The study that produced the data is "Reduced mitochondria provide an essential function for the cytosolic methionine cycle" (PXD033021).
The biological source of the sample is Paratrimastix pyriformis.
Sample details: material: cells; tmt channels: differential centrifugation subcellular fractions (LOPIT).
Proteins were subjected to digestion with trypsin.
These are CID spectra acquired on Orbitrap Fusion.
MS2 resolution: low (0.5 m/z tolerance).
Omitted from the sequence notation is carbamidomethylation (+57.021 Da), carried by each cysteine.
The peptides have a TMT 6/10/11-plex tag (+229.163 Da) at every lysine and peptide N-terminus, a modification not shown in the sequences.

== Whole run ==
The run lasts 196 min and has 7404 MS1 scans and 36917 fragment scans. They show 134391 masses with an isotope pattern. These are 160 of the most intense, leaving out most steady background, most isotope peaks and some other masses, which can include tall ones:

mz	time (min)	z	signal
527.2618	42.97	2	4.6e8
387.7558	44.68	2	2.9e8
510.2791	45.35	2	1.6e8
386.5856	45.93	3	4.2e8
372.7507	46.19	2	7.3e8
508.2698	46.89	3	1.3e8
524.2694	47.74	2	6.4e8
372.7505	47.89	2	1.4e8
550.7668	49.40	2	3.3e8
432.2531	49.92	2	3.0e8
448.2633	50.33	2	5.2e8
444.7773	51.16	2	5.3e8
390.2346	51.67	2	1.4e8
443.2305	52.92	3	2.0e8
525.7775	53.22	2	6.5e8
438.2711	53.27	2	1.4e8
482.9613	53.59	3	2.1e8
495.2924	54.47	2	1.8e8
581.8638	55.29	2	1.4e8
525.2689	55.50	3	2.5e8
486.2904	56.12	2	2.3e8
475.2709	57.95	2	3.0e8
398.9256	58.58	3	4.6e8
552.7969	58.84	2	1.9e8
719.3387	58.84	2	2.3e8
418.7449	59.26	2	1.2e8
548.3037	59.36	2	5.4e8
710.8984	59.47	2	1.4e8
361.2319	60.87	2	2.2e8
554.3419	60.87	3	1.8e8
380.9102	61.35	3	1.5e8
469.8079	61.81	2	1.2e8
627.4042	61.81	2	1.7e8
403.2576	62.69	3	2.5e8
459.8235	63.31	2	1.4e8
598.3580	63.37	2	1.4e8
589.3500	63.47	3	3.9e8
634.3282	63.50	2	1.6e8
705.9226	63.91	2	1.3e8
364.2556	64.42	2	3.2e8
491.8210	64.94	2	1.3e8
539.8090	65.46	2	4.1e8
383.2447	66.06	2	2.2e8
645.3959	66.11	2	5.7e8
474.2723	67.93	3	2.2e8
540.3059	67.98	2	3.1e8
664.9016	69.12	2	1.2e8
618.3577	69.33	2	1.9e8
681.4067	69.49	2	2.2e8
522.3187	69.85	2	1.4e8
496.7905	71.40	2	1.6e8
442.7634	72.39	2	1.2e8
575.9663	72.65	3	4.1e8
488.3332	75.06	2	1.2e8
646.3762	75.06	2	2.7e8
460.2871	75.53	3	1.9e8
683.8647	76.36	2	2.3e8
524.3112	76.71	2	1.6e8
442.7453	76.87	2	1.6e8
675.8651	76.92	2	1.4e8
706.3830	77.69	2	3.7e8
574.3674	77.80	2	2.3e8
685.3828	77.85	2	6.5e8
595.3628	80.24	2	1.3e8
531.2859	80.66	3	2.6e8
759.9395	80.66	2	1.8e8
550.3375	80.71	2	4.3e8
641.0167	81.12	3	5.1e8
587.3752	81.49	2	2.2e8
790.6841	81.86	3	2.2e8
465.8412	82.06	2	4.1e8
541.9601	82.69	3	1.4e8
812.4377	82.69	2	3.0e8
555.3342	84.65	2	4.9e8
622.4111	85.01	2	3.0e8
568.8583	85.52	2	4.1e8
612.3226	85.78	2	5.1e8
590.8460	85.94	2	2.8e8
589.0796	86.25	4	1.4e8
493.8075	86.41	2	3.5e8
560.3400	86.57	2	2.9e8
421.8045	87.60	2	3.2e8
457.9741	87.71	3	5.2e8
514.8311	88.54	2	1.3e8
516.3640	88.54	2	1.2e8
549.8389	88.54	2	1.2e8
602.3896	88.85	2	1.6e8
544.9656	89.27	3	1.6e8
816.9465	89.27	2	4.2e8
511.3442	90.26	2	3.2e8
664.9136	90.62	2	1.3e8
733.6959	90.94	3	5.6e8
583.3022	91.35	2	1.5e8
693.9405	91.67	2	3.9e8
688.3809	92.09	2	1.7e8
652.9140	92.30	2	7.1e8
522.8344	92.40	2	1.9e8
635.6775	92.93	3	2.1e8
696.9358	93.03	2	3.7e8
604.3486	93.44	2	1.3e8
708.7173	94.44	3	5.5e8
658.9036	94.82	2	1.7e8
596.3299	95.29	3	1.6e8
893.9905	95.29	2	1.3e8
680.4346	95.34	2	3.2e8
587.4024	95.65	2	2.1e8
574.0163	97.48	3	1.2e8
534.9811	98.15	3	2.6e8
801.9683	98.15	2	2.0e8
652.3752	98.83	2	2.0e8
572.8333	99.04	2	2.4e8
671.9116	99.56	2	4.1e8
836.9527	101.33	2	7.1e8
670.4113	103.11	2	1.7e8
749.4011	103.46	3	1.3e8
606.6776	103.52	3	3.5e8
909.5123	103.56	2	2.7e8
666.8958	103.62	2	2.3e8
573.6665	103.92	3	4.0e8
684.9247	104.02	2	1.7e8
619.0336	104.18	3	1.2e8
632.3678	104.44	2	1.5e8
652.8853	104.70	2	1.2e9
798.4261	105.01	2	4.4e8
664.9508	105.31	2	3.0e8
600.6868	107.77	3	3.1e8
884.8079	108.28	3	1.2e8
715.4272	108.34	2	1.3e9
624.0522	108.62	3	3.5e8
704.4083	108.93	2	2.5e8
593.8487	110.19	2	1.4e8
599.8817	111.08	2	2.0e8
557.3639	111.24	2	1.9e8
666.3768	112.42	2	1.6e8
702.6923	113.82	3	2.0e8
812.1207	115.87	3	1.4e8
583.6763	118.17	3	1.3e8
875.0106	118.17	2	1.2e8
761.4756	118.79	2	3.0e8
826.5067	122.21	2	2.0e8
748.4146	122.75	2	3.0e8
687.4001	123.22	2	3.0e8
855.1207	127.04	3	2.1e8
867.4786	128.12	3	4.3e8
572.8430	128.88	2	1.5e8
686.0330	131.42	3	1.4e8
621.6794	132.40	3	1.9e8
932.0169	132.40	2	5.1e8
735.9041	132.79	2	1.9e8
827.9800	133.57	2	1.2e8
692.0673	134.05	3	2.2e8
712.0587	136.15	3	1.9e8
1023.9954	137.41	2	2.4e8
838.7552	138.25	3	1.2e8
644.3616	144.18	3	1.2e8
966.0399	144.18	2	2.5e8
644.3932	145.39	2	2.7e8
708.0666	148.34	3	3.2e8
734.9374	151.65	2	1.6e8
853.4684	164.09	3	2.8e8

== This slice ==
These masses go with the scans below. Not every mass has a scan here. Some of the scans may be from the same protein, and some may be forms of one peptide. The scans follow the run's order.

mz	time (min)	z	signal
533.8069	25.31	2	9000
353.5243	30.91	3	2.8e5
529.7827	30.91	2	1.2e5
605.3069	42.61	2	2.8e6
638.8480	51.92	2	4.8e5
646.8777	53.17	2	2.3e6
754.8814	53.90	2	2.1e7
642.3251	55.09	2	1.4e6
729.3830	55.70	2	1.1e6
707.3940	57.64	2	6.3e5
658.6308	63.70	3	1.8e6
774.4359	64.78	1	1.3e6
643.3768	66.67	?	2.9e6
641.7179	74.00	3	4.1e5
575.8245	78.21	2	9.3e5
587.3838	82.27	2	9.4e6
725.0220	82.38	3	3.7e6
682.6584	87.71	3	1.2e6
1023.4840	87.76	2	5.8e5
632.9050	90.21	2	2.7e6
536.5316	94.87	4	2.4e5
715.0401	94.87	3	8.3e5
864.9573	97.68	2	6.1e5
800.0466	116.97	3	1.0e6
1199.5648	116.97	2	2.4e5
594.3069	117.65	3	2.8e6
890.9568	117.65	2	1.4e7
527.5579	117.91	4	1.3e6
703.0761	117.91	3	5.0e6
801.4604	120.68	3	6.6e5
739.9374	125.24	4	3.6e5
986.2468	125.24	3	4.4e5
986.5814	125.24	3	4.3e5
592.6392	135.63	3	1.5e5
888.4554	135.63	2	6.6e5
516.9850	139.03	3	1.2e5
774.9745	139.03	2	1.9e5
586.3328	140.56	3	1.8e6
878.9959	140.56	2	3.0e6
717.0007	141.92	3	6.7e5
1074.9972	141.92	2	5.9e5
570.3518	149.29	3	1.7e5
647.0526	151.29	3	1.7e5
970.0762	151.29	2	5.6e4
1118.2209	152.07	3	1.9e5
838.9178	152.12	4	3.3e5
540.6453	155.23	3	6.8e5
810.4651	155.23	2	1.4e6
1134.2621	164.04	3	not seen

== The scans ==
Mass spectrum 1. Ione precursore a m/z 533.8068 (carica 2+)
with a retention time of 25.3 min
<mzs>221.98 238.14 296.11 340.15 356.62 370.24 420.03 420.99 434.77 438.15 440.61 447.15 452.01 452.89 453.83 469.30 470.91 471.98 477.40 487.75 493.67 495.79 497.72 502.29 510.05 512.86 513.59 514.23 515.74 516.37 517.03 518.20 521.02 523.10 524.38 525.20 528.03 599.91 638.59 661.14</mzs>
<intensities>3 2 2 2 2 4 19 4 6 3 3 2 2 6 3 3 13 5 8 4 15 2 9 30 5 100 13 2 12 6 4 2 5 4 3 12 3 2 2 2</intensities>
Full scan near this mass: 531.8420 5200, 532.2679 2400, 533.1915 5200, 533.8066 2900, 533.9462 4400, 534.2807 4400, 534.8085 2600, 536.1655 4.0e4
Hits: unknown

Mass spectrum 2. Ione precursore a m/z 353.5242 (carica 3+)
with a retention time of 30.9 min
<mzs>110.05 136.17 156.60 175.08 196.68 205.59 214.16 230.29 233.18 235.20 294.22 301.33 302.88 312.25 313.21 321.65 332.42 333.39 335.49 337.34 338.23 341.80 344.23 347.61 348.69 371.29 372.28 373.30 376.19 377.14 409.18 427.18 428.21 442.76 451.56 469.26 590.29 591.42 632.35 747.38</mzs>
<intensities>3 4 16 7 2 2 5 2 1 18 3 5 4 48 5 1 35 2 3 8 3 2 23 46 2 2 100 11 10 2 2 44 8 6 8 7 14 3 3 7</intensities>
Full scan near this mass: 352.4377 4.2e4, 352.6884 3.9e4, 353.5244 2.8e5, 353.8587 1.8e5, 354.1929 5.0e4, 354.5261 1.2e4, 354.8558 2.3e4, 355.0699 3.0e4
Hits:
* AAPYDHR - firm
Matched peaks:
110.05	Imm-H
136.17	Imm-Y
156.60	y(2)++
175.08	y(1)
214.16	y(3)++
235.20	b(3)++
294.22	y(2)-H2O
301.33	b(1)
312.25	y(2)
344.23	a(2) or y(5)++
347.61	prec-H2O+++
372.28	b(2)
373.30	b(2) M+1
427.18	y(3)
428.21	y(3) M+1
442.76	b(6)++
469.26	b(3)
590.29	y(4)
591.42	y(4) M+1
632.35	b(4)
747.38	b(5)

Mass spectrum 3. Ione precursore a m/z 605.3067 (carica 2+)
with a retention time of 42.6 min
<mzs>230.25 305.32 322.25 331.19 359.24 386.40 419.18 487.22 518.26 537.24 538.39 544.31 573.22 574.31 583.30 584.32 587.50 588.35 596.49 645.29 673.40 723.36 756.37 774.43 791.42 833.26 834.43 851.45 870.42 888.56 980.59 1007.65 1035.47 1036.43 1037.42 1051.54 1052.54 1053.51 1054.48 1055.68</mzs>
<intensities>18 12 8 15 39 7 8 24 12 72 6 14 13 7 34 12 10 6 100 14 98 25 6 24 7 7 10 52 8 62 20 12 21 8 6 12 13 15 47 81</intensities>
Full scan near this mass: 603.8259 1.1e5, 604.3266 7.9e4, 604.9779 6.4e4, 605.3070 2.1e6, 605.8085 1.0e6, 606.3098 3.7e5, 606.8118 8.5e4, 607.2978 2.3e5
Hits:
* EQGETNFR - firm
Matched peaks:
322.25	y(2)
331.19	a(1)
359.24	b(1)
419.18	y(3)-NH3
487.22	b(2)
537.24	y(4)
538.39	y(4) M+1
544.31	b(3)
596.49	prec-H2O++
673.40	b(4)
723.36	y(6)
756.37	b(5)-H2O
774.43	b(5)
833.26	y(7)-H2O
834.43	y(7)-NH3
851.45	y(7)
870.42	b(6)-H2O
888.56	b(6)
1035.47	b(7)
1036.43	b(7) M+1

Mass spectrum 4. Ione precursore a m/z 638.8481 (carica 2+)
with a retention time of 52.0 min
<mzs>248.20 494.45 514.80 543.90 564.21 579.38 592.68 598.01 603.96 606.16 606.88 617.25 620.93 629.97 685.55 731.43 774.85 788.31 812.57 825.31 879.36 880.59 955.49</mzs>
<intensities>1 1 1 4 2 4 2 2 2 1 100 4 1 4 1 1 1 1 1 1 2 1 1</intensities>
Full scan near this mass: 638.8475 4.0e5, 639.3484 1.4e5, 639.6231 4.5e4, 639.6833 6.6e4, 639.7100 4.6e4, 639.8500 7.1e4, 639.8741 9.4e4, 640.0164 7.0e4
Hits:
* GSGPGTGIVM(+15.99)R - tentative
Matched peaks:
629.97	prec-H2O++

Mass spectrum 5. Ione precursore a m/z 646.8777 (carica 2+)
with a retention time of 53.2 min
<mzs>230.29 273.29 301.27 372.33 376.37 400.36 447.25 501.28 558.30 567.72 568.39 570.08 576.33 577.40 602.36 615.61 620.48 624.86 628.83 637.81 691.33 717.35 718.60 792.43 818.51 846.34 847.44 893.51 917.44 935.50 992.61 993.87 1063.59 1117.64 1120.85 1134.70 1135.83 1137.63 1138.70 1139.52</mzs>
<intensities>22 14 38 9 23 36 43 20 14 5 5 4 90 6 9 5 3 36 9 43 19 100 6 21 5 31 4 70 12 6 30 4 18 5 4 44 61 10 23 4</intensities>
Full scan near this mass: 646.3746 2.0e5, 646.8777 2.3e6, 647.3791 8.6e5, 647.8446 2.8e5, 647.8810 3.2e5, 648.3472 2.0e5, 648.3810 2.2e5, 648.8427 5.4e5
Hits:
* AVTTDEAK - firm
Matched peaks:
273.29	a(1)
301.27	b(1)
372.33	a(2)
376.37	y(1)
400.36	b(2)
447.25	y(2)
501.28	b(3)
558.30	y(3)-H2O
576.33	y(3)
577.40	y(3) M+1
602.36	b(4)
637.81	prec-H2O++
691.33	y(4)
717.35	b(5)
792.43	y(5)
818.51	a(6)
846.34	b(6)
847.44	b(6) M+1
893.51	y(6)
917.44	b(7)
992.61	y(7)

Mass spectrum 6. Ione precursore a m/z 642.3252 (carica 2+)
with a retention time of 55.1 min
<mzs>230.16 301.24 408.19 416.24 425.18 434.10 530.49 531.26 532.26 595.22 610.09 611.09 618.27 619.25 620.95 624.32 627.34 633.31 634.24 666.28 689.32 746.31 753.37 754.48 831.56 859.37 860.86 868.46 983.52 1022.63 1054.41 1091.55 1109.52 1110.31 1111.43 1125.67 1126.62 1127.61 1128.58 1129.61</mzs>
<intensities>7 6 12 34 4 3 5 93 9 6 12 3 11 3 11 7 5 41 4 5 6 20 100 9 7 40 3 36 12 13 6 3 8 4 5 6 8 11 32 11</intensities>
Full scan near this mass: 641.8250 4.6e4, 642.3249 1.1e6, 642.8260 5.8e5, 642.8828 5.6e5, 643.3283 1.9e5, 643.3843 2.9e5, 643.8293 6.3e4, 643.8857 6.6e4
Hits:
* ADDSAGIYSR - firm
Matched peaks:
301.24	b(1)
408.19	y(3)-NH3
416.24	b(2)
425.18	y(3)
531.26	b(3)
532.26	b(3) M+1
595.22	y(5)
618.27	b(4)
619.25	b(4) M+1
633.31	prec-H2O++
666.28	y(6)
689.32	b(5)
746.31	b(6)
753.37	y(7)
754.48	y(7) M+1
859.37	b(7)
868.46	y(8)
983.52	y(9)
1022.63	b(8)
1091.55	b(9)-H2O
1109.52	b(9)

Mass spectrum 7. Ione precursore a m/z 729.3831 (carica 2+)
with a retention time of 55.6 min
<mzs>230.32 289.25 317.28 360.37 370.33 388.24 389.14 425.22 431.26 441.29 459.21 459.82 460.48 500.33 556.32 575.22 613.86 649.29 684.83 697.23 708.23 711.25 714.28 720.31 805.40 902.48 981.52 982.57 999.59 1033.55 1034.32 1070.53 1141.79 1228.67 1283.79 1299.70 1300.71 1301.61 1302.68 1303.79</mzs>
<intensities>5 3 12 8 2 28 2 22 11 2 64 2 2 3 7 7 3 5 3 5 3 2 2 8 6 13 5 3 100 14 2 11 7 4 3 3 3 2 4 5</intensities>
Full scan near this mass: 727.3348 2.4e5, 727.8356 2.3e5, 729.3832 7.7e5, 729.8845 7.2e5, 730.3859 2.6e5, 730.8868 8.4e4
Hits:
* SAAPPPPADSYR - firm
Matched peaks:
289.25	a(1)
317.28	b(1)
360.37	a(2)
370.33	b(2)-H2O
388.24	b(2)
389.14	b(2) M+1
425.22	y(3)
431.26	a(3)
441.29	b(3)-H2O
459.21	b(3)
500.33	y(9)++
556.32	b(4)
708.23	y(6)
720.31	prec-H2O++
805.40	y(7)
902.48	y(8)
981.52	y(9)-H2O
999.59	y(9)
1033.55	b(9)
1070.53	y(10)
1283.79	b(11)

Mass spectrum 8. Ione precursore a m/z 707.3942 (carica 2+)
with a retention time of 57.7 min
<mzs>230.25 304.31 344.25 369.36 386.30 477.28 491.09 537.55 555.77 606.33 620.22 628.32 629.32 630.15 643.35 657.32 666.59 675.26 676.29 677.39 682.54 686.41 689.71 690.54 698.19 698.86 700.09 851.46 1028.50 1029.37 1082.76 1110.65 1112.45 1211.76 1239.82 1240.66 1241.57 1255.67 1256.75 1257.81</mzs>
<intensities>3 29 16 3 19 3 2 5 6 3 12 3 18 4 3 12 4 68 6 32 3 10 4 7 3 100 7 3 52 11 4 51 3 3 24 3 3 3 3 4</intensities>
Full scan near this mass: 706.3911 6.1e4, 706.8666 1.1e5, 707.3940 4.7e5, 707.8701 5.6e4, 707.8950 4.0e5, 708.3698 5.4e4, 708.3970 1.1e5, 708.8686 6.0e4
Hits:
* RPAQWIEER - tentative
Matched peaks:
304.31	y(2)
386.30	b(1)
537.55	b(3)-NH3
620.22	b(8)++
682.54	b(4)
698.86	prec-H2O++
851.46	b(5)-NH3
1028.50	y(8)
1029.37	y(8) M+1
1082.76	a(7)
1110.65	b(7)
1211.76	a(8)
1239.82	b(8)
1240.66	b(8) M+1

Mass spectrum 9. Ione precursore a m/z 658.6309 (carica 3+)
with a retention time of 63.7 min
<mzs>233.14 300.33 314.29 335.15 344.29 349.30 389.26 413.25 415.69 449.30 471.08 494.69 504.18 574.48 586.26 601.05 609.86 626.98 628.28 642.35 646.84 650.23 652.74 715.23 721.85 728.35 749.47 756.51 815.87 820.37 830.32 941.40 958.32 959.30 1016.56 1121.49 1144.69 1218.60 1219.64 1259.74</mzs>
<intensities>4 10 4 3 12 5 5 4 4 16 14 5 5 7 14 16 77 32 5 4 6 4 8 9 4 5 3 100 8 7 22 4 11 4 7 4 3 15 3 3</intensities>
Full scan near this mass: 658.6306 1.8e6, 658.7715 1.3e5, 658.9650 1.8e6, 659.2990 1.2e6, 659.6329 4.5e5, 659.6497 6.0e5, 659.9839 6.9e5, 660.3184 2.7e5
Hits:
* NPWEPYQDEHNCR - firm
Matched peaks:
335.15	y(2)
344.29	b(1)
413.25	a(2)
415.69	y(6)++
449.30	y(3)
471.08	y(7)-H2O++ or y(7)-NH3++
586.26	y(4)
601.05	y(9)-H2O++
609.86	y(9)++
652.74	prec-H2O+++
715.23	y(5)
756.51	b(4)
815.87	y(12)++
820.37	b(11)++
830.32	y(6)
941.40	y(7)-NH3
958.32	y(7)
959.30	y(7) M+1
1016.56	b(6)
1121.49	y(8)
1144.69	b(7)
1218.60	y(9)
1219.64	y(9) M+1
1259.74	b(8)

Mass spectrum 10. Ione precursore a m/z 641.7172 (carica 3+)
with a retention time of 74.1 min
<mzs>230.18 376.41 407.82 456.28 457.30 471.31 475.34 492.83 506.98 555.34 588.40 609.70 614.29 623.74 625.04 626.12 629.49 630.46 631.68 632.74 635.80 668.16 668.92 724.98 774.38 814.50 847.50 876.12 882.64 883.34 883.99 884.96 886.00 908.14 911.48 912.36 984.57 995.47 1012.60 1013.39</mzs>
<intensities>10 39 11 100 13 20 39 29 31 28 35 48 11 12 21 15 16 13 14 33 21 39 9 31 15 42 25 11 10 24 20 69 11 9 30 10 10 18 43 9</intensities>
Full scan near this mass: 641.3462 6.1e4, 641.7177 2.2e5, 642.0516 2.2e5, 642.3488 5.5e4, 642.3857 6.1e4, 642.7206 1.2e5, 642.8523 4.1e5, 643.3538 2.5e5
Hits:
* SNRPLGSAPPEIVK - firm
Matched peaks:
376.41	y(1)
407.82	y(5)++
456.28	y(6)++
471.31	b(7)++
475.34	y(2)
506.98	b(8)++
588.40	y(3)
635.80	prec-H2O+++
724.98	b(12)++
774.38	b(13)++
814.50	y(5)
911.48	y(6)
912.36	y(6) M+1
1012.60	b(8)

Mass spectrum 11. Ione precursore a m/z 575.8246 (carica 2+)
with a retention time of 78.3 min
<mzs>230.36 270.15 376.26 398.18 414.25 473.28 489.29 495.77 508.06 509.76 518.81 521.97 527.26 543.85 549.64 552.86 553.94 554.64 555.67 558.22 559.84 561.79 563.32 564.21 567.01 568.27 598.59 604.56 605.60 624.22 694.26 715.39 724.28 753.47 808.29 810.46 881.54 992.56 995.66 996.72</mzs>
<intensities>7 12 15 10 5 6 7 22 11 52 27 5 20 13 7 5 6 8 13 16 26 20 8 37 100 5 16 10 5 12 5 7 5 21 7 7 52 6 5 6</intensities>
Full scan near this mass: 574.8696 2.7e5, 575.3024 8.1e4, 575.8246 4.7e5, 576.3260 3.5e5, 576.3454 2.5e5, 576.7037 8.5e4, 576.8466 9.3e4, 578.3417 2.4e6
Hits: not identified

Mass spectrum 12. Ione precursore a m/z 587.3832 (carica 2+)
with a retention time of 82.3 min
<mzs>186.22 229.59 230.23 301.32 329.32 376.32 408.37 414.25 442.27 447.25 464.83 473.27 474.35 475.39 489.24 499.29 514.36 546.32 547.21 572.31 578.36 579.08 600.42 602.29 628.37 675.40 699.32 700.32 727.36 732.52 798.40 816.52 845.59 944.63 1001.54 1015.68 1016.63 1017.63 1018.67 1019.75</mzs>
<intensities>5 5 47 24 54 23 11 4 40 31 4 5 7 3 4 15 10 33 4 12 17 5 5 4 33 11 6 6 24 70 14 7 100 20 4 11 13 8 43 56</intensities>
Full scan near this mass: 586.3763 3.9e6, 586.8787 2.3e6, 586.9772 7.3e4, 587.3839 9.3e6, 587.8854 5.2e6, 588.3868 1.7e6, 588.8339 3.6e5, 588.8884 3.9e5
Hits:
* VLGEVAK - good
* VIGEVAK - speculative
Matched peaks, assuming the first:
301.32	a(1)
329.32	b(1)
376.32	y(1)
414.25	a(2)
442.27	b(2)
447.25	y(2)
499.29	b(3)
546.32	y(3)
547.21	y(3) M+1
578.36	prec-H2O++
600.42	a(4)
628.37	b(4)
675.40	y(4)
727.36	b(5)
732.52	y(5)
798.40	b(6)
845.59	y(6)

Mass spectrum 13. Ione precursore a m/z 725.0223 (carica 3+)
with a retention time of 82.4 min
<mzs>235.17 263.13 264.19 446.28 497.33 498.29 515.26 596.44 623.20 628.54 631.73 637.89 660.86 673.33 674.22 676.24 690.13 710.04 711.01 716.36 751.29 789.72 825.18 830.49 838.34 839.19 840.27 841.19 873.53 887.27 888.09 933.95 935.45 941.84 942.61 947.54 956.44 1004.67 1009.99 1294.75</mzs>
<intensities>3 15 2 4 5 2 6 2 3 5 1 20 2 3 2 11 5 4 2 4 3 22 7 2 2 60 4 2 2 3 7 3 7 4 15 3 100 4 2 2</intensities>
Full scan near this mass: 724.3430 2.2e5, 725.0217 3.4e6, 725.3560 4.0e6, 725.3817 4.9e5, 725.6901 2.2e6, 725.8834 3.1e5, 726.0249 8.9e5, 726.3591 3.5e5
Hits:
* EQGETNFREEQVPHPF - firm
Matched peaks:
263.13	y(2)
497.33	y(4)
498.29	y(4) M+1
637.89	b(14)+++
673.33	b(4)
674.22	b(4) M+1
716.36	b(10)-H2O++
789.72	b(11)++
839.19	b(12)++
956.44	b(14)++
1004.67	b(15)++

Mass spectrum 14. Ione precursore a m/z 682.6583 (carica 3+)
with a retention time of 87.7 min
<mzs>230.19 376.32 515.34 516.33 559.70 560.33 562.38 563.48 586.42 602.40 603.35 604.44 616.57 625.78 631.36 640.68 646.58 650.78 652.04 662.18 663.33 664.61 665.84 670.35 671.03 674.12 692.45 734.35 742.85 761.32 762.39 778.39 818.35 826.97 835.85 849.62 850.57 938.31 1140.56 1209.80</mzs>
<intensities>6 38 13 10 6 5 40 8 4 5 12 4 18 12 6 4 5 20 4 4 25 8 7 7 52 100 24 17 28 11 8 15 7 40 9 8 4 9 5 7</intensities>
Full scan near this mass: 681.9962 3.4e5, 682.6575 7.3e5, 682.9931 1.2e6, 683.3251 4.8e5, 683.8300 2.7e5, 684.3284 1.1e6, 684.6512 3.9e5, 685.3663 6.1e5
Hits:
* QSADFCSDNETWK - firm
Matched peaks:
376.32	y(1)
562.38	y(2)
563.48	y(2) M+1
603.35	a(4)
625.78	y(8)-H2O++
631.36	b(4)
663.33	y(3)
692.45	b(10)++
742.85	b(11)++
761.32	b(5)-NH3
778.39	b(5)
826.97	b(12)-H2O++
835.85	b(12)++ or y(12)-H2O++
938.31	b(6)
1140.56	b(8)

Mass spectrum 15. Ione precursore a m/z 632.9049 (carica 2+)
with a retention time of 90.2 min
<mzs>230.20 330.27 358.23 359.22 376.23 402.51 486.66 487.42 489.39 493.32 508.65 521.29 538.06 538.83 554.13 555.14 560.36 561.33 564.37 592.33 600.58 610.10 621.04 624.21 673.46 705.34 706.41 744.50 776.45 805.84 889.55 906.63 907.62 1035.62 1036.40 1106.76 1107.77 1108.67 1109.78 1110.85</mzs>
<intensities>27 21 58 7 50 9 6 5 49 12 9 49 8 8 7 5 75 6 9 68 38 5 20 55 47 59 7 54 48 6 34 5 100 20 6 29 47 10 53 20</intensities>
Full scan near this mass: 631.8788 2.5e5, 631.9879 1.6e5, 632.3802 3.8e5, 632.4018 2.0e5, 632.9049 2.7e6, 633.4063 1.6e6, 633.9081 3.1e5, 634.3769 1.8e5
Hits:
* QYAIALK - firm
Matched peaks:
330.27	a(1)
358.23	b(1)
376.23	y(1)
489.39	y(2)
493.32	a(2)
521.29	b(2)
560.36	y(3)
561.33	y(3) M+1
564.37	a(3)
592.33	b(3)
624.21	prec-H2O++
673.46	y(4)
705.34	b(4)
706.41	b(4) M+1
744.50	y(5)
776.45	b(5)
889.55	b(6)
907.62	y(6)

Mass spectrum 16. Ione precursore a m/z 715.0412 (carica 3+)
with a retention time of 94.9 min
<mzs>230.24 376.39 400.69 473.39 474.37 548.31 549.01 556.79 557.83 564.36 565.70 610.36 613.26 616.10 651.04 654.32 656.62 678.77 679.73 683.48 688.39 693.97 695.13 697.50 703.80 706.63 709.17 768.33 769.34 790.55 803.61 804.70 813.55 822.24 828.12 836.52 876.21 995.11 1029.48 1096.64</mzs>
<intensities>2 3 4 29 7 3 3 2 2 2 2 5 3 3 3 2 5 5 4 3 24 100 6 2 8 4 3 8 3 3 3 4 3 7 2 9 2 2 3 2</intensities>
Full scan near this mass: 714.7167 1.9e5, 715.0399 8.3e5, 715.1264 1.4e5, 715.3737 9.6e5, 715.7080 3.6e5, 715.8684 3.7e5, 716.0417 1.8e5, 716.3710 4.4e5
Hits:
* YFIDFNTM(+15.99)QQHPK - firm
Matched peaks:
376.39	y(1)
473.39	y(2)
474.37	y(2) M+1
557.83	y(7)++
610.36	y(3)
688.39	y(9)++
693.97	b(9)-H2O++
768.33	b(4)
769.34	b(4) M+1
1029.48	b(6)

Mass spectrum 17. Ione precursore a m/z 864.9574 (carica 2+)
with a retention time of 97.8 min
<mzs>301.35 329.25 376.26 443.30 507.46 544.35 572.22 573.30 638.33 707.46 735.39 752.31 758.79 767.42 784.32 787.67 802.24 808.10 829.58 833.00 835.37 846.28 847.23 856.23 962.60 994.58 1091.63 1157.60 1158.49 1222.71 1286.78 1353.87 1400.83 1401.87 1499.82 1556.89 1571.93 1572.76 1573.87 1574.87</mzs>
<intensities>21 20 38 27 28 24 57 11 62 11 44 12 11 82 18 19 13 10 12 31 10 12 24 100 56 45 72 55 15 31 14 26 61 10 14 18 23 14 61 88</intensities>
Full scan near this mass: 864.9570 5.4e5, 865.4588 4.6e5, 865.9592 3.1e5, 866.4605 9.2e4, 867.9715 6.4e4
Hits:
* VNEYQVEMMK - firm
Matched peaks:
301.35	a(1)
329.25	b(1)
376.26	y(1)
443.30	b(2)
507.46	y(2)
544.35	a(3)
572.22	b(3)
573.30	b(3) M+1
638.33	y(3)
707.46	a(4)
735.39	b(4)
767.42	y(4)
856.23	prec-H2O++
962.60	b(6)
994.58	y(6)
1091.63	b(7)
1157.60	y(7)
1158.49	y(7) M+1
1222.71	b(8)
1286.78	y(8)
1400.83	y(9)
1401.87	y(9) M+1

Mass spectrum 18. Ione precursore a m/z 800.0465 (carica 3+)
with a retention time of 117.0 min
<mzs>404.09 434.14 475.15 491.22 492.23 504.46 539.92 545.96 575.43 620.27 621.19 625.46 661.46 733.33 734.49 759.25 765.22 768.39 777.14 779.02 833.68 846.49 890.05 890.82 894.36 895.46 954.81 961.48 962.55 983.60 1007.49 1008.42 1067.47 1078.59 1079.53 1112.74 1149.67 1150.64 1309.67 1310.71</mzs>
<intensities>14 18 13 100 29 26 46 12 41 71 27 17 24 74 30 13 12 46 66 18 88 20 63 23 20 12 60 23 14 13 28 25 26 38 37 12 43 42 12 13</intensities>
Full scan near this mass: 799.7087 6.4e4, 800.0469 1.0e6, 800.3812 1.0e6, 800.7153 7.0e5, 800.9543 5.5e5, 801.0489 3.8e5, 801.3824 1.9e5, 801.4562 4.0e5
Hits:
* YEQDELAACQDILEGCVR - firm
Matched peaks:
434.14	y(3)
491.22	y(4)
492.23	y(4) M+1
539.92	b(7)++
575.43	b(8)++
620.27	y(5)
621.19	y(5) M+1
625.46	y(10)++
733.33	y(6)
734.49	y(6) M+1
765.22	b(4)
777.14	b(11)++
833.68	b(12)++
846.49	y(7)
890.05	b(13)++
894.36	b(5)
895.46	b(5) M+1
954.81	b(14)++
961.48	y(8)
962.55	y(8) M+1
1007.49	b(6)
1078.59	b(7)
1112.74	b(17)++
1149.67	b(8)
1309.67	b(9)

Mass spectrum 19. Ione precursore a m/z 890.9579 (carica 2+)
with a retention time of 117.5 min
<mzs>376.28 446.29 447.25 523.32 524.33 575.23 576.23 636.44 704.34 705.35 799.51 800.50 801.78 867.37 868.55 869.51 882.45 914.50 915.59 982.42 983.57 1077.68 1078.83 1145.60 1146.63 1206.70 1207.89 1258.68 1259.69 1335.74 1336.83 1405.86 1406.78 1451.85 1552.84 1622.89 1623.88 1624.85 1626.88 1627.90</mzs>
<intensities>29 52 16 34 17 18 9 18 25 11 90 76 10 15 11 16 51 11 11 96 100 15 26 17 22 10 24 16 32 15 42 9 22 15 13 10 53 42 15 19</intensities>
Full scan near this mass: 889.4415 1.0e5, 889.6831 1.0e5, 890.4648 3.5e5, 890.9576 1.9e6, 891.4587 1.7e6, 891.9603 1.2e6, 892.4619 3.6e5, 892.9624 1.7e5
Hits:
* TDEEYDYLFK - firm
Matched peaks:
376.28	y(1)
446.29	b(2)
447.25	b(2) M+1
523.32	y(2)
575.23	b(3)
576.23	b(3) M+1
636.44	y(3)
704.34	b(4)
705.35	b(4) M+1
799.51	y(4)
867.37	b(5)
882.45	prec-H2O++
914.50	y(5)
982.42	b(6)
1077.68	y(6)
1145.60	b(7)
1206.70	y(7)
1258.68	b(8)
1335.74	y(8)

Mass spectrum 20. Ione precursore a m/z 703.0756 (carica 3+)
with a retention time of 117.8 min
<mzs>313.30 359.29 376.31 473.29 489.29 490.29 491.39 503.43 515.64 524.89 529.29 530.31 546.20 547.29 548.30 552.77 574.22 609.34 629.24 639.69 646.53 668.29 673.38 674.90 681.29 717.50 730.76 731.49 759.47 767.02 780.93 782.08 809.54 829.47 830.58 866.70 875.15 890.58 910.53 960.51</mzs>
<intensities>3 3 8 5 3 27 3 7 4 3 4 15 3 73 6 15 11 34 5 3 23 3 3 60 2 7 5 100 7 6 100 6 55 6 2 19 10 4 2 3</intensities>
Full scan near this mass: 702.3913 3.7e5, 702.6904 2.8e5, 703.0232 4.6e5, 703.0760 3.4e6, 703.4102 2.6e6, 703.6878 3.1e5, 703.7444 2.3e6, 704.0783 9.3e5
Hits:
* QHADPNIVIMLVGNK - firm
Matched peaks:
359.29	y(1)-NH3
376.31	y(1)
473.29	y(2)-NH3
490.29	y(2)
491.39	y(2) M+1
503.43	b(7)++
529.29	y(3)-H2O
530.31	y(3)-NH3
547.29	y(3)
552.77	b(8)++
609.34	b(9)++
646.53	y(4)
674.90	b(10)++
681.29	b(4)
731.49	b(11)++
759.47	y(5)
780.93	b(12)++
809.54	b(13)++
866.70	b(14)++ or y(14)-H2O++
890.58	y(6)

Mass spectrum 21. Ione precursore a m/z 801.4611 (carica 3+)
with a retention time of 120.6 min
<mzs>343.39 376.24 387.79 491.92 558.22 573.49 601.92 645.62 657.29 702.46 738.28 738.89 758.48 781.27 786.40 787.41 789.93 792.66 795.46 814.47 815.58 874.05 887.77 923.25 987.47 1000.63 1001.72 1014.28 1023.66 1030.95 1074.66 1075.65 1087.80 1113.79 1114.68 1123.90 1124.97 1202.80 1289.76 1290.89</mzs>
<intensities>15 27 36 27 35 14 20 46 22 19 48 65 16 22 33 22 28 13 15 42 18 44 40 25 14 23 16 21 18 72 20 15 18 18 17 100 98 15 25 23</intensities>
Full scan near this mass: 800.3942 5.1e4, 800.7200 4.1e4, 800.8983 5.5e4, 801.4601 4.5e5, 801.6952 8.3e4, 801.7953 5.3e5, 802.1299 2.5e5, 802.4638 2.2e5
Hits:
* LSQVETLISGAGGADEIRK - firm
Matched peaks:
343.39	b(1)
376.24	y(1)
387.79	y(4)++
558.22	b(3)
573.49	y(9)++
601.92	y(10)++
645.62	y(3) or y(11)++
657.29	b(4)
758.48	y(13)++ or a(5)
786.40	b(5)
795.46	prec-H2O+++
887.77	b(6)
923.25	y(16)++
987.47	y(17)++
1000.63	b(7)
1001.72	b(7) M+1
1014.28	b(18)++
1030.95	y(18)++
1074.66	y(8)
1075.65	y(8) M+1
1113.79	b(8)
1202.80	y(10)
1289.76	y(11)
1290.89	y(11) M+1

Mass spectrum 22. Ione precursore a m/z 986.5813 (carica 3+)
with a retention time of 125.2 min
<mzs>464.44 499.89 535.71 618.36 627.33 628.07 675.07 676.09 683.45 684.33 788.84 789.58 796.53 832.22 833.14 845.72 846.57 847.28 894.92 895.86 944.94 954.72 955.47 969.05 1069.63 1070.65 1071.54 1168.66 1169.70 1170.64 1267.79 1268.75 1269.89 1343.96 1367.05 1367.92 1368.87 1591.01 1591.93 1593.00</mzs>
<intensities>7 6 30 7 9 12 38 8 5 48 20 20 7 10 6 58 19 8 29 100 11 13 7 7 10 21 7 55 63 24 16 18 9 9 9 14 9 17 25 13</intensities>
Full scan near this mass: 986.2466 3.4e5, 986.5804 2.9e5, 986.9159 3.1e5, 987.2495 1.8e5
Hits:
* KPATAAAPSLPLLVPDQTAAAELPR isolated at M+1 - good
Matched peaks:
464.44	b(5)++
499.89	b(6)++
535.71	b(7)++
627.33	b(9)++
684.33	b(10)++ or b(2)
788.84	b(12)++
845.72	b(13)++
894.92	b(14)++
944.94	y(18)++
1069.63	b(7)
1168.66	y(11)
1267.79	y(12)
1367.05	b(10)
1591.01	y(15)

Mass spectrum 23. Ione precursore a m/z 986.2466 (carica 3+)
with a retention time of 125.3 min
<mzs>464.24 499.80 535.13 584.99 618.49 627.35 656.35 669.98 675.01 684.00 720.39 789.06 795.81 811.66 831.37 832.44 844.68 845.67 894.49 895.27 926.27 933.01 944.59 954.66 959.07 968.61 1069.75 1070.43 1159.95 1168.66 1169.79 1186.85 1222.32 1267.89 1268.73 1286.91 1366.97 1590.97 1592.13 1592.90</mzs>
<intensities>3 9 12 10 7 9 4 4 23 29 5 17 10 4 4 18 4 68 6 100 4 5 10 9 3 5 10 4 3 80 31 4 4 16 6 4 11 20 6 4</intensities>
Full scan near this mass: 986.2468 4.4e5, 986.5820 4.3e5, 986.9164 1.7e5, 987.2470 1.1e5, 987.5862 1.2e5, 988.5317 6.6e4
Hits:
* KPATAAAPSLPLLVPDQTAAAELPR - firm
Matched peaks:
464.24	b(5)++
499.80	b(6)++
584.99	y(11)++
627.35	b(9)++
656.35	y(6)
675.01	b(10)-H2O++
684.00	b(10)++
789.06	b(12)++
795.81	y(15)++
845.67	b(13)++
895.27	b(14)++
944.59	y(18)++
1069.75	b(7)
1168.66	y(11)
1169.79	y(11) M+1
1186.85	b(20)++
1222.32	b(21)++
1267.89	y(12)
1268.73	y(12) M+1
1286.91	b(22)++
1366.97	b(10)
1590.97	y(15)
1592.13	y(15) M+1

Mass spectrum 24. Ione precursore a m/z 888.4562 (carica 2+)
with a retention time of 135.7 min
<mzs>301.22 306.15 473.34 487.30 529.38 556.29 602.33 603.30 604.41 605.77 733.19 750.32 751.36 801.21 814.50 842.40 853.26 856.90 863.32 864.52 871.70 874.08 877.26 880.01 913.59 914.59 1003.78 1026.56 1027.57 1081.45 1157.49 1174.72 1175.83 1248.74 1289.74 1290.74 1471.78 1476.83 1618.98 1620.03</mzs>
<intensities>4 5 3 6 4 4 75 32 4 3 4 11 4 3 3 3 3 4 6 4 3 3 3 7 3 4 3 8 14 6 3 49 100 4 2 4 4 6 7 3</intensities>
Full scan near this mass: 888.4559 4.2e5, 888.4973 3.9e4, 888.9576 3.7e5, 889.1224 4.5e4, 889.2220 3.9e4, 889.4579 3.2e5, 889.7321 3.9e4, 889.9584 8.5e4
Hits:
* AWDPTLLPSMEMR - good
Matched peaks:
301.22	b(1)
306.15	y(2)
487.30	b(2)
602.33	b(3)
603.30	b(3) M+1
750.32	y(6)
751.36	y(6) M+1
863.32	y(7)
864.52	y(7) M+1
913.59	b(6)
1026.56	b(7)
1157.49	y(10)-NH3
1174.72	y(10)
1289.74	y(11)

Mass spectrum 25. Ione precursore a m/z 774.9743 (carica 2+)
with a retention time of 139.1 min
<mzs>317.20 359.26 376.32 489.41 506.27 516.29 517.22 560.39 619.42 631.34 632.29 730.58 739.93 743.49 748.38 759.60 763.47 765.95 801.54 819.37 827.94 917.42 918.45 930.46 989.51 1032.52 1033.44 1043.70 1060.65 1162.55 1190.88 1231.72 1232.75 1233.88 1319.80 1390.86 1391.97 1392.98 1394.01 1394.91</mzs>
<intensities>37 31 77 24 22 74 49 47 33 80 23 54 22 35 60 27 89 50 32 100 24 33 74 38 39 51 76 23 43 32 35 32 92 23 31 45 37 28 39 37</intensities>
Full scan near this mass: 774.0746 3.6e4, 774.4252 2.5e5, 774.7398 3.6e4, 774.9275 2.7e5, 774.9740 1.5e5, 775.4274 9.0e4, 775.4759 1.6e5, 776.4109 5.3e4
Hits:
* EFLEAVAALK - firm
Matched peaks:
359.26	b(1)
376.32	y(1)
489.41	y(2)
506.27	b(2)
560.39	y(3)
619.42	b(3)
631.34	y(4)
632.29	y(4) M+1
730.58	y(5)
748.38	b(4)
765.95	prec-H2O++
801.54	y(6)
819.37	b(5)
918.45	b(6)
930.46	y(7)
989.51	b(7)
1043.70	y(8)
1060.65	b(8)
1190.88	y(9)

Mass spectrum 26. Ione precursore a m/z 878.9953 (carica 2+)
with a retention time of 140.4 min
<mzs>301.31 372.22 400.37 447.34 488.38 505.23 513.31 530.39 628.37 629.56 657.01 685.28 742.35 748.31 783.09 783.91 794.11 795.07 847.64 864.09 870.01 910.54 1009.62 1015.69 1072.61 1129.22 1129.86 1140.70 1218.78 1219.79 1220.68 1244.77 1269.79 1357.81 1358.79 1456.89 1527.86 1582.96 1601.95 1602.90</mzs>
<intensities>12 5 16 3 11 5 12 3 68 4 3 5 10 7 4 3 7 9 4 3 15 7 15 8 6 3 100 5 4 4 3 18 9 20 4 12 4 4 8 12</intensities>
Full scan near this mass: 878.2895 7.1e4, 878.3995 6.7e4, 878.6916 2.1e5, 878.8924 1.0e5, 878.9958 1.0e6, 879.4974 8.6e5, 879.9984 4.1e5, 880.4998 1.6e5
Hits:
* AVLDGGPAVMESLLR - firm
Matched peaks:
301.31	b(1)
372.22	a(2)
400.37	b(2)
488.38	y(4)
513.31	b(3)
628.37	b(4)
629.56	b(4) M+1
685.28	b(5)
742.35	b(6)
748.31	y(6)
847.64	y(7)
870.01	prec-H2O++
910.54	b(8)
1009.62	b(9)
1015.69	y(9)
1072.61	y(10)
1129.86	y(11)
1140.70	b(10)
1244.77	y(12)
1269.79	b(11)
1357.81	y(13)
1358.79	y(13) M+1
1456.89	y(14)
1582.96	b(14)

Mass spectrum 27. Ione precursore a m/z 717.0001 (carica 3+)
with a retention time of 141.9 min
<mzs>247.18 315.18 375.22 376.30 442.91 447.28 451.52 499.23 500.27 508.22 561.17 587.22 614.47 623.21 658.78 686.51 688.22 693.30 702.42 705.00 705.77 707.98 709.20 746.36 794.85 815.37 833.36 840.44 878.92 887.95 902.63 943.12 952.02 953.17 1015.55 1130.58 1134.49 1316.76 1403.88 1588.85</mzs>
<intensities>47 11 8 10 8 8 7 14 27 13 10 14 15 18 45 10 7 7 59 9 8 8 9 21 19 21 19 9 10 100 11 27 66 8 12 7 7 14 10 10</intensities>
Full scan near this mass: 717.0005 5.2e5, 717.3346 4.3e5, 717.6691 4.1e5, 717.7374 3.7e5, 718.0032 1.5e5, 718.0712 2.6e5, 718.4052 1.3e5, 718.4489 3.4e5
Hits:
* AAQWESLDDASGQWQPM - firm
Matched peaks:
247.18	y(2)
375.22	y(3)
500.27	b(3)
561.17	y(4)
614.47	b(9)-H2O++
623.21	b(9)++
658.78	b(10)++
686.51	b(4)
693.30	b(11)-H2O++
702.42	b(11)++
746.36	y(6)
794.85	b(13)++
815.37	b(5) or y(7)-H2O
833.36	y(7)
878.92	b(14)-H2O++
887.95	b(14)++
902.63	b(6)
943.12	b(15)-H2O++
952.02	b(15)++
1015.55	b(7)
1130.58	b(8)
1134.49	y(10)
1316.76	b(10)
1403.88	b(11)
1588.85	b(13)

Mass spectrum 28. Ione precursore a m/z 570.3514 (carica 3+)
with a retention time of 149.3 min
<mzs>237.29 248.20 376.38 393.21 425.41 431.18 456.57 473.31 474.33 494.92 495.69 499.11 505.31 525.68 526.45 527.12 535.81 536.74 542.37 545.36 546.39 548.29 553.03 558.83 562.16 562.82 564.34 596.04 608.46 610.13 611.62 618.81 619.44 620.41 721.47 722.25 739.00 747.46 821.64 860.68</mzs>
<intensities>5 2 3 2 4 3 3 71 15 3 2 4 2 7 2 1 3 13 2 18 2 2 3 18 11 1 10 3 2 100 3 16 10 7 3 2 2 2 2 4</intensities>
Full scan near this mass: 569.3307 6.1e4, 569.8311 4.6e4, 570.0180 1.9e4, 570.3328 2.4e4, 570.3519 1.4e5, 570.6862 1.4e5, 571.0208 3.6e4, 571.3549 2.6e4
Hits:
* LLSGFLQTFPK - firm
Matched peaks:
237.29	y(2)++
376.38	y(1)
425.41	y(5)++
456.57	b(2)
473.31	y(2)
474.33	y(2) M+1
494.92	b(7)++
545.36	b(8)++
564.34	prec-H2O+++
610.13	b(9)-H2O++
721.47	y(4)
747.46	b(5)
860.68	b(6)

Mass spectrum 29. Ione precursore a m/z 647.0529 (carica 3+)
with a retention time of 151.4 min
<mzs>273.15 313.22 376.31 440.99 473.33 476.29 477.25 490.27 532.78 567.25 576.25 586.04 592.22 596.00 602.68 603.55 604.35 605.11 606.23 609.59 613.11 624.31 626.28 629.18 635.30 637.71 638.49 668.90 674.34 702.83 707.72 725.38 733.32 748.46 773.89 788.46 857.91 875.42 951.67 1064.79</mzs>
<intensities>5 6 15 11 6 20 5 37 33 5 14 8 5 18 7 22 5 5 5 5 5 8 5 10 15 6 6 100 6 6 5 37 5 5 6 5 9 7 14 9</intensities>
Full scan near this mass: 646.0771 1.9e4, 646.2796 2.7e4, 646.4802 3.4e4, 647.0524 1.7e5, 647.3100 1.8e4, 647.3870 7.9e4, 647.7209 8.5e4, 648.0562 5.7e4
Hits:
* ALGYVFAISNALNK - firm
Matched peaks:
273.15	a(1)
376.31	y(1)
440.99	b(6)++
473.33	y(2)-NH3
476.29	b(7)++
490.27	y(2)
532.78	b(8)++
576.25	b(9)++
603.55	y(3)
604.35	y(3) M+1
668.90	b(11)++
674.34	y(4)
725.38	b(12)++
733.32	b(5)
788.46	y(5)
875.42	y(6)
951.67	b(7)
1064.79	b(8)

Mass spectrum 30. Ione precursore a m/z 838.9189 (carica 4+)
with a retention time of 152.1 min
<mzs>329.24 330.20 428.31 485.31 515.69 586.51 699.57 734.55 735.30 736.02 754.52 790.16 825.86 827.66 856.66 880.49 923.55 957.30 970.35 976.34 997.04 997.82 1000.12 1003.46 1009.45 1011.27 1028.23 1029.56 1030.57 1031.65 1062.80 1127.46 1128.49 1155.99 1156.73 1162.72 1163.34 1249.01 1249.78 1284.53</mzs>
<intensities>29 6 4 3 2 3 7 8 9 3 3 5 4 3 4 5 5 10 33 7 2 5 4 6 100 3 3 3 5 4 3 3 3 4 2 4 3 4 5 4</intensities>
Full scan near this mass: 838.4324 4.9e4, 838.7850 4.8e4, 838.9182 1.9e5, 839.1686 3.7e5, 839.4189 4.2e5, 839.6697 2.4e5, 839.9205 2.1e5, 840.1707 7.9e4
Hits:
* VPLFAGDHEAAGLAAEDVMEGWAAETGVPGR - good
Matched peaks:
329.24	y(3) or b(1)
428.31	y(4)
485.31	y(5)
586.51	y(6)
754.52	b(13)++
790.16	b(14)++
923.55	y(18)++
997.04	b(18)++
1062.80	b(19)++

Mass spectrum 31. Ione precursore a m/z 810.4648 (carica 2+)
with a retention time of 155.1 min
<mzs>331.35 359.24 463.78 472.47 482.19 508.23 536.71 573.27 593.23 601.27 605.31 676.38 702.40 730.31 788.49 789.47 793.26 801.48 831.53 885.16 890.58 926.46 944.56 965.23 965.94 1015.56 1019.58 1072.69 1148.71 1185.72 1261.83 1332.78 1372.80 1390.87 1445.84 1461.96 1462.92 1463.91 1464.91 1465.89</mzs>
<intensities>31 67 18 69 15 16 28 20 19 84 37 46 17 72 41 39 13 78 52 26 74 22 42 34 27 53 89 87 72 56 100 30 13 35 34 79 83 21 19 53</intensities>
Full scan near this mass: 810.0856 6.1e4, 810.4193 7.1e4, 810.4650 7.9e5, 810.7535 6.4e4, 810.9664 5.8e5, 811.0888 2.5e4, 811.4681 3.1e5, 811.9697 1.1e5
Hits:
* ELEETLAGLFIR - firm
Matched peaks:
331.35	a(1)
359.24	b(1)
472.47	b(2)
573.27	a(3)
601.27	b(3)
605.31	y(5)
676.38	y(6)
702.40	a(4)
730.31	b(4)
801.48	prec-H2O++
831.53	b(5)
890.58	y(8)
926.46	b(6)-H2O
944.56	b(6)
1015.56	b(7)
1019.58	y(9)
1072.69	b(8)
1148.71	y(10)
1185.72	b(9)
1261.83	y(11)
1332.78	b(10)
1445.84	b(11)

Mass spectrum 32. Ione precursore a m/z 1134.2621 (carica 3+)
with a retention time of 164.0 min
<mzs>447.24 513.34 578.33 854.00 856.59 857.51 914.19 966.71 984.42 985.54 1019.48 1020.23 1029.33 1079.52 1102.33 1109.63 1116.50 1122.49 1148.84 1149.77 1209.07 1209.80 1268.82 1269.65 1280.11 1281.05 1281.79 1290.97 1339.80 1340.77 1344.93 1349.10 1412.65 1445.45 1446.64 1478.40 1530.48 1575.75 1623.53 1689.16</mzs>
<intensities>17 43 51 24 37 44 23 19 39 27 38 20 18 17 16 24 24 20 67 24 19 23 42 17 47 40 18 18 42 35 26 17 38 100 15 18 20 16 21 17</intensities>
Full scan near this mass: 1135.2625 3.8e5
Hits:
* LGLPVFYEPVTENPYLAHFYQDMAK - firm
Matched peaks:
447.24	y(2)
513.34	b(3)
578.33	y(3)
856.59	b(6)
914.19	y(13)++
984.42	y(6)
985.54	y(6) M+1
1019.48	b(7)
1020.23	y(15)-H2O++ or y(24)+++
1029.33	y(15)++
1148.84	b(8)
1149.77	b(8) M+1
1209.07	b(19)++
1268.82	y(8)
1269.65	y(8) M+1
1281.79	b(20)-H2O++
1290.97	b(20)++
1339.80	y(9)
1340.77	y(9) M+1
1344.93	b(10)
1412.65	b(22)++
1689.16	b(13)

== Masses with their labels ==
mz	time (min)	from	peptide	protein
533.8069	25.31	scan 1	unlabelled	-
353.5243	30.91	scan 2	AAPYDHR	5'-3' exoribonuclease 2 (A0ABQ8UNX3)
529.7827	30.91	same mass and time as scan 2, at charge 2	AAPYDHR	5'-3' exoribonuclease 2 (A0ABQ8UNX3)
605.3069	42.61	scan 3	EQGETNFR	Eukaryotic translation initiation factor 3 subunit H (A0ABQ8ULH4)
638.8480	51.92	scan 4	GSGPGTGIVM(+15.99)R (uncertain)	WWE domain-containing protein (A0ABQ8U887), if the peptide is right
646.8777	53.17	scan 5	AVTTDEAK	Ras-related protein Rab-11B (A0ABQ8UGR0)
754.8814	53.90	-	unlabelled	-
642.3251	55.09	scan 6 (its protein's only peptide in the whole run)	ADDSAGIYSR	SPRY domain-containing protein (A0ABQ8UUN5) (rests on one peptide)
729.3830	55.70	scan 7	SAAPPPPADSYR	5'-3' exoribonuclease 2 (A0ABQ8UNX3)
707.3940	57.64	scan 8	RPAQWIEER (uncertain)	5'-3' exoribonuclease 2 (A0ABQ8UNX3), if the peptide is right
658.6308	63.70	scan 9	NPWEPYQDEHNCR	WWE domain-containing protein (A0ABQ8U887)
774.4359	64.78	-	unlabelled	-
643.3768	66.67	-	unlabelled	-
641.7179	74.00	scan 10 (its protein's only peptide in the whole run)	SNRPLGSAPPEIVK	Uncharacterized protein (A0ABQ8V0N6) (rests on one peptide)
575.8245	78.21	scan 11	unlabelled	-
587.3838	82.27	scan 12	VLGEVAK	Eukaryotic translation initiation factor 3 subunit H (A0ABQ8ULH4)
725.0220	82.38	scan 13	EQGETNFREEQVPHPF	Eukaryotic translation initiation factor 3 subunit H (A0ABQ8ULH4)
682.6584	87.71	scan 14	QSADFCSDNETWK	Tetratricopeptide repeat protein 30A (A0ABQ8UNL4)
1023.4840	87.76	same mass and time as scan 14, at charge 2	QSADFCSDNETWK	Tetratricopeptide repeat protein 30A (A0ABQ8UNL4)
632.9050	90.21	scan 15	QYAIALK	Tetratricopeptide repeat protein 30A (A0ABQ8UNL4)
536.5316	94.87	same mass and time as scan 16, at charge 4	YFIDFNTM(+15.99)QQHPK	WWE domain-containing protein (A0ABQ8U887)
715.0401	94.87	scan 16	YFIDFNTM(+15.99)QQHPK	WWE domain-containing protein (A0ABQ8U887)
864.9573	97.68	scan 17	VNEYQVEMMK	Eukaryotic translation initiation factor 3 subunit H (A0ABQ8ULH4)
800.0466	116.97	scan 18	YEQDELAACQDILEGCVR	Tetratricopeptide repeat protein 30A (A0ABQ8UNL4)
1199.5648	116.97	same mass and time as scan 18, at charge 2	YEQDELAACQDILEGCVR	Tetratricopeptide repeat protein 30A (A0ABQ8UNL4)
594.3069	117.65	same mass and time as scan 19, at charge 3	TDEEYDYLFK	Ras-related protein Rab-11B (A0ABQ8UGR0)
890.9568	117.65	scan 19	TDEEYDYLFK	Ras-related protein Rab-11B (A0ABQ8UGR0)
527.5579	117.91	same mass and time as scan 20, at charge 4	QHADPNIVIMLVGNK	Ras-related protein Rab-11B (A0ABQ8UGR0)
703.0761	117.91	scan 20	QHADPNIVIMLVGNK	Ras-related protein Rab-11B (A0ABQ8UGR0)
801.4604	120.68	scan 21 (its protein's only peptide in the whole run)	LSQVETLISGAGGADEIRK	Uncharacterized protein (A0ABQ8US47) (rests on one peptide)
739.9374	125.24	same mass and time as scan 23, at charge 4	KPATAAAPSLPLLVPDQTAAAELPR	Uncharacterized protein (A0ABQ8UMM6)
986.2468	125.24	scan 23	KPATAAAPSLPLLVPDQTAAAELPR	Uncharacterized protein (A0ABQ8UMM6)
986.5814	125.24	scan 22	KPATAAAPSLPLLVPDQTAAAELPR isolated at M+1	Uncharacterized protein (A0ABQ8UMM6)
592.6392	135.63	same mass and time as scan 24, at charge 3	AWDPTLLPSMEMR	Uncharacterized protein (A0ABQ8UVQ0)
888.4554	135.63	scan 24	AWDPTLLPSMEMR	Uncharacterized protein (A0ABQ8UVQ0)
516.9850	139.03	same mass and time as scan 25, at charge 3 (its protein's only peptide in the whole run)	EFLEAVAALK	Ubiquitin conjugation factor E4 A (A0ABQ8UP37) (rests on one peptide)
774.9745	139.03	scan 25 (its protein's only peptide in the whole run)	EFLEAVAALK	Ubiquitin conjugation factor E4 A (A0ABQ8UP37) (rests on one peptide)
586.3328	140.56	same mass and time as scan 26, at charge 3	AVLDGGPAVMESLLR	Eukaryotic translation initiation factor 3 subunit H (A0ABQ8ULH4)
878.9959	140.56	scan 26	AVLDGGPAVMESLLR	Eukaryotic translation initiation factor 3 subunit H (A0ABQ8ULH4)
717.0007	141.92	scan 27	AAQWESLDDASGQWQPM	WWE domain-containing protein (A0ABQ8U887)
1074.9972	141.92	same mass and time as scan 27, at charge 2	AAQWESLDDASGQWQPM	WWE domain-containing protein (A0ABQ8U887)
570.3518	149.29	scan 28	LLSGFLQTFPK	Tetratricopeptide repeat protein 30A (A0ABQ8UNL4)
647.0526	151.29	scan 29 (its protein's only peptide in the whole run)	ALGYVFAISNALNK	EamA domain-containing protein (A0ABQ8UB92) (rests on one peptide)
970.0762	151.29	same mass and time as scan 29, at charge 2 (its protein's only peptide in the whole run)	ALGYVFAISNALNK	EamA domain-containing protein (A0ABQ8UB92) (rests on one peptide)
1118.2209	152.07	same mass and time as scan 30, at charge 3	VPLFAGDHEAAGLAAEDVMEGWAAETGVPGR	Uncharacterized protein (A0ABQ8UMM6)
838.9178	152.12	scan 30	VPLFAGDHEAAGLAAEDVMEGWAAETGVPGR	Uncharacterized protein (A0ABQ8UMM6)
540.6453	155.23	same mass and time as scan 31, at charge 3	ELEETLAGLFIR	Uncharacterized protein (A0ABQ8UVQ0)
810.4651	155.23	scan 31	ELEETLAGLFIR	Uncharacterized protein (A0ABQ8UVQ0)
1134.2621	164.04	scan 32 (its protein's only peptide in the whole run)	LGLPVFYEPVTENPYLAHFYQDMAK	Deoxyadenosine kinase (A0ABQ8UN59) (rests on one peptide)

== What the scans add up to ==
- Scans 2 and 7: 2 peptides of 5'-3' exoribonuclease 2 (PAPYR_5818, A0ABQ8UNX3). These scans cover residues 1276-1287 and 1311-1317 of its 1527 residues. Scan 8 may belong here too.
- Scans 3, 12, 13, 17 and 26: 5 peptides of Eukaryotic translation initiation factor 3 subunit H (PAPYR_3760, A0ABQ8ULH4). These scans cover residues 14-20, 89-98, 279-294 and 377-391 of its 396 residues.
- Scans 5, 19 and 20: 3 peptides of Ras-related protein Rab-11B (PAPYR_5831, A0ABQ8UGR0). These scans cover residues 5-14, 112-126 and 134-141 of its 215 residues.
- Scans 9, 16 and 27: 3 peptides of WWE domain-containing protein (PAPYR_11311, A0ABQ8U887). These scans cover residues 24-36, 68-80 and 98-114 of its 173 residues. Scan 4 may belong here too.
- Scans 14, 15, 18 and 28: 4 peptides of Tetratricopeptide repeat protein 30A (PAPYR_3012, A0ABQ8UNL4). These scans cover residues 32-42, 122-139, 191-197 and 392-404 of its 623 residues.
- Scans 22, 23 and 30: 2 peptides of Uncharacterized protein (PAPYR_5486, A0ABQ8UMM6). These scans cover residues 46-101 of its 183 residues.
- Scans 24 and 31: 2 peptides of Uncharacterized protein (PAPYR_652, A0ABQ8UVQ0). These scans cover residues 164-175 and 224-236 of its 482 residues.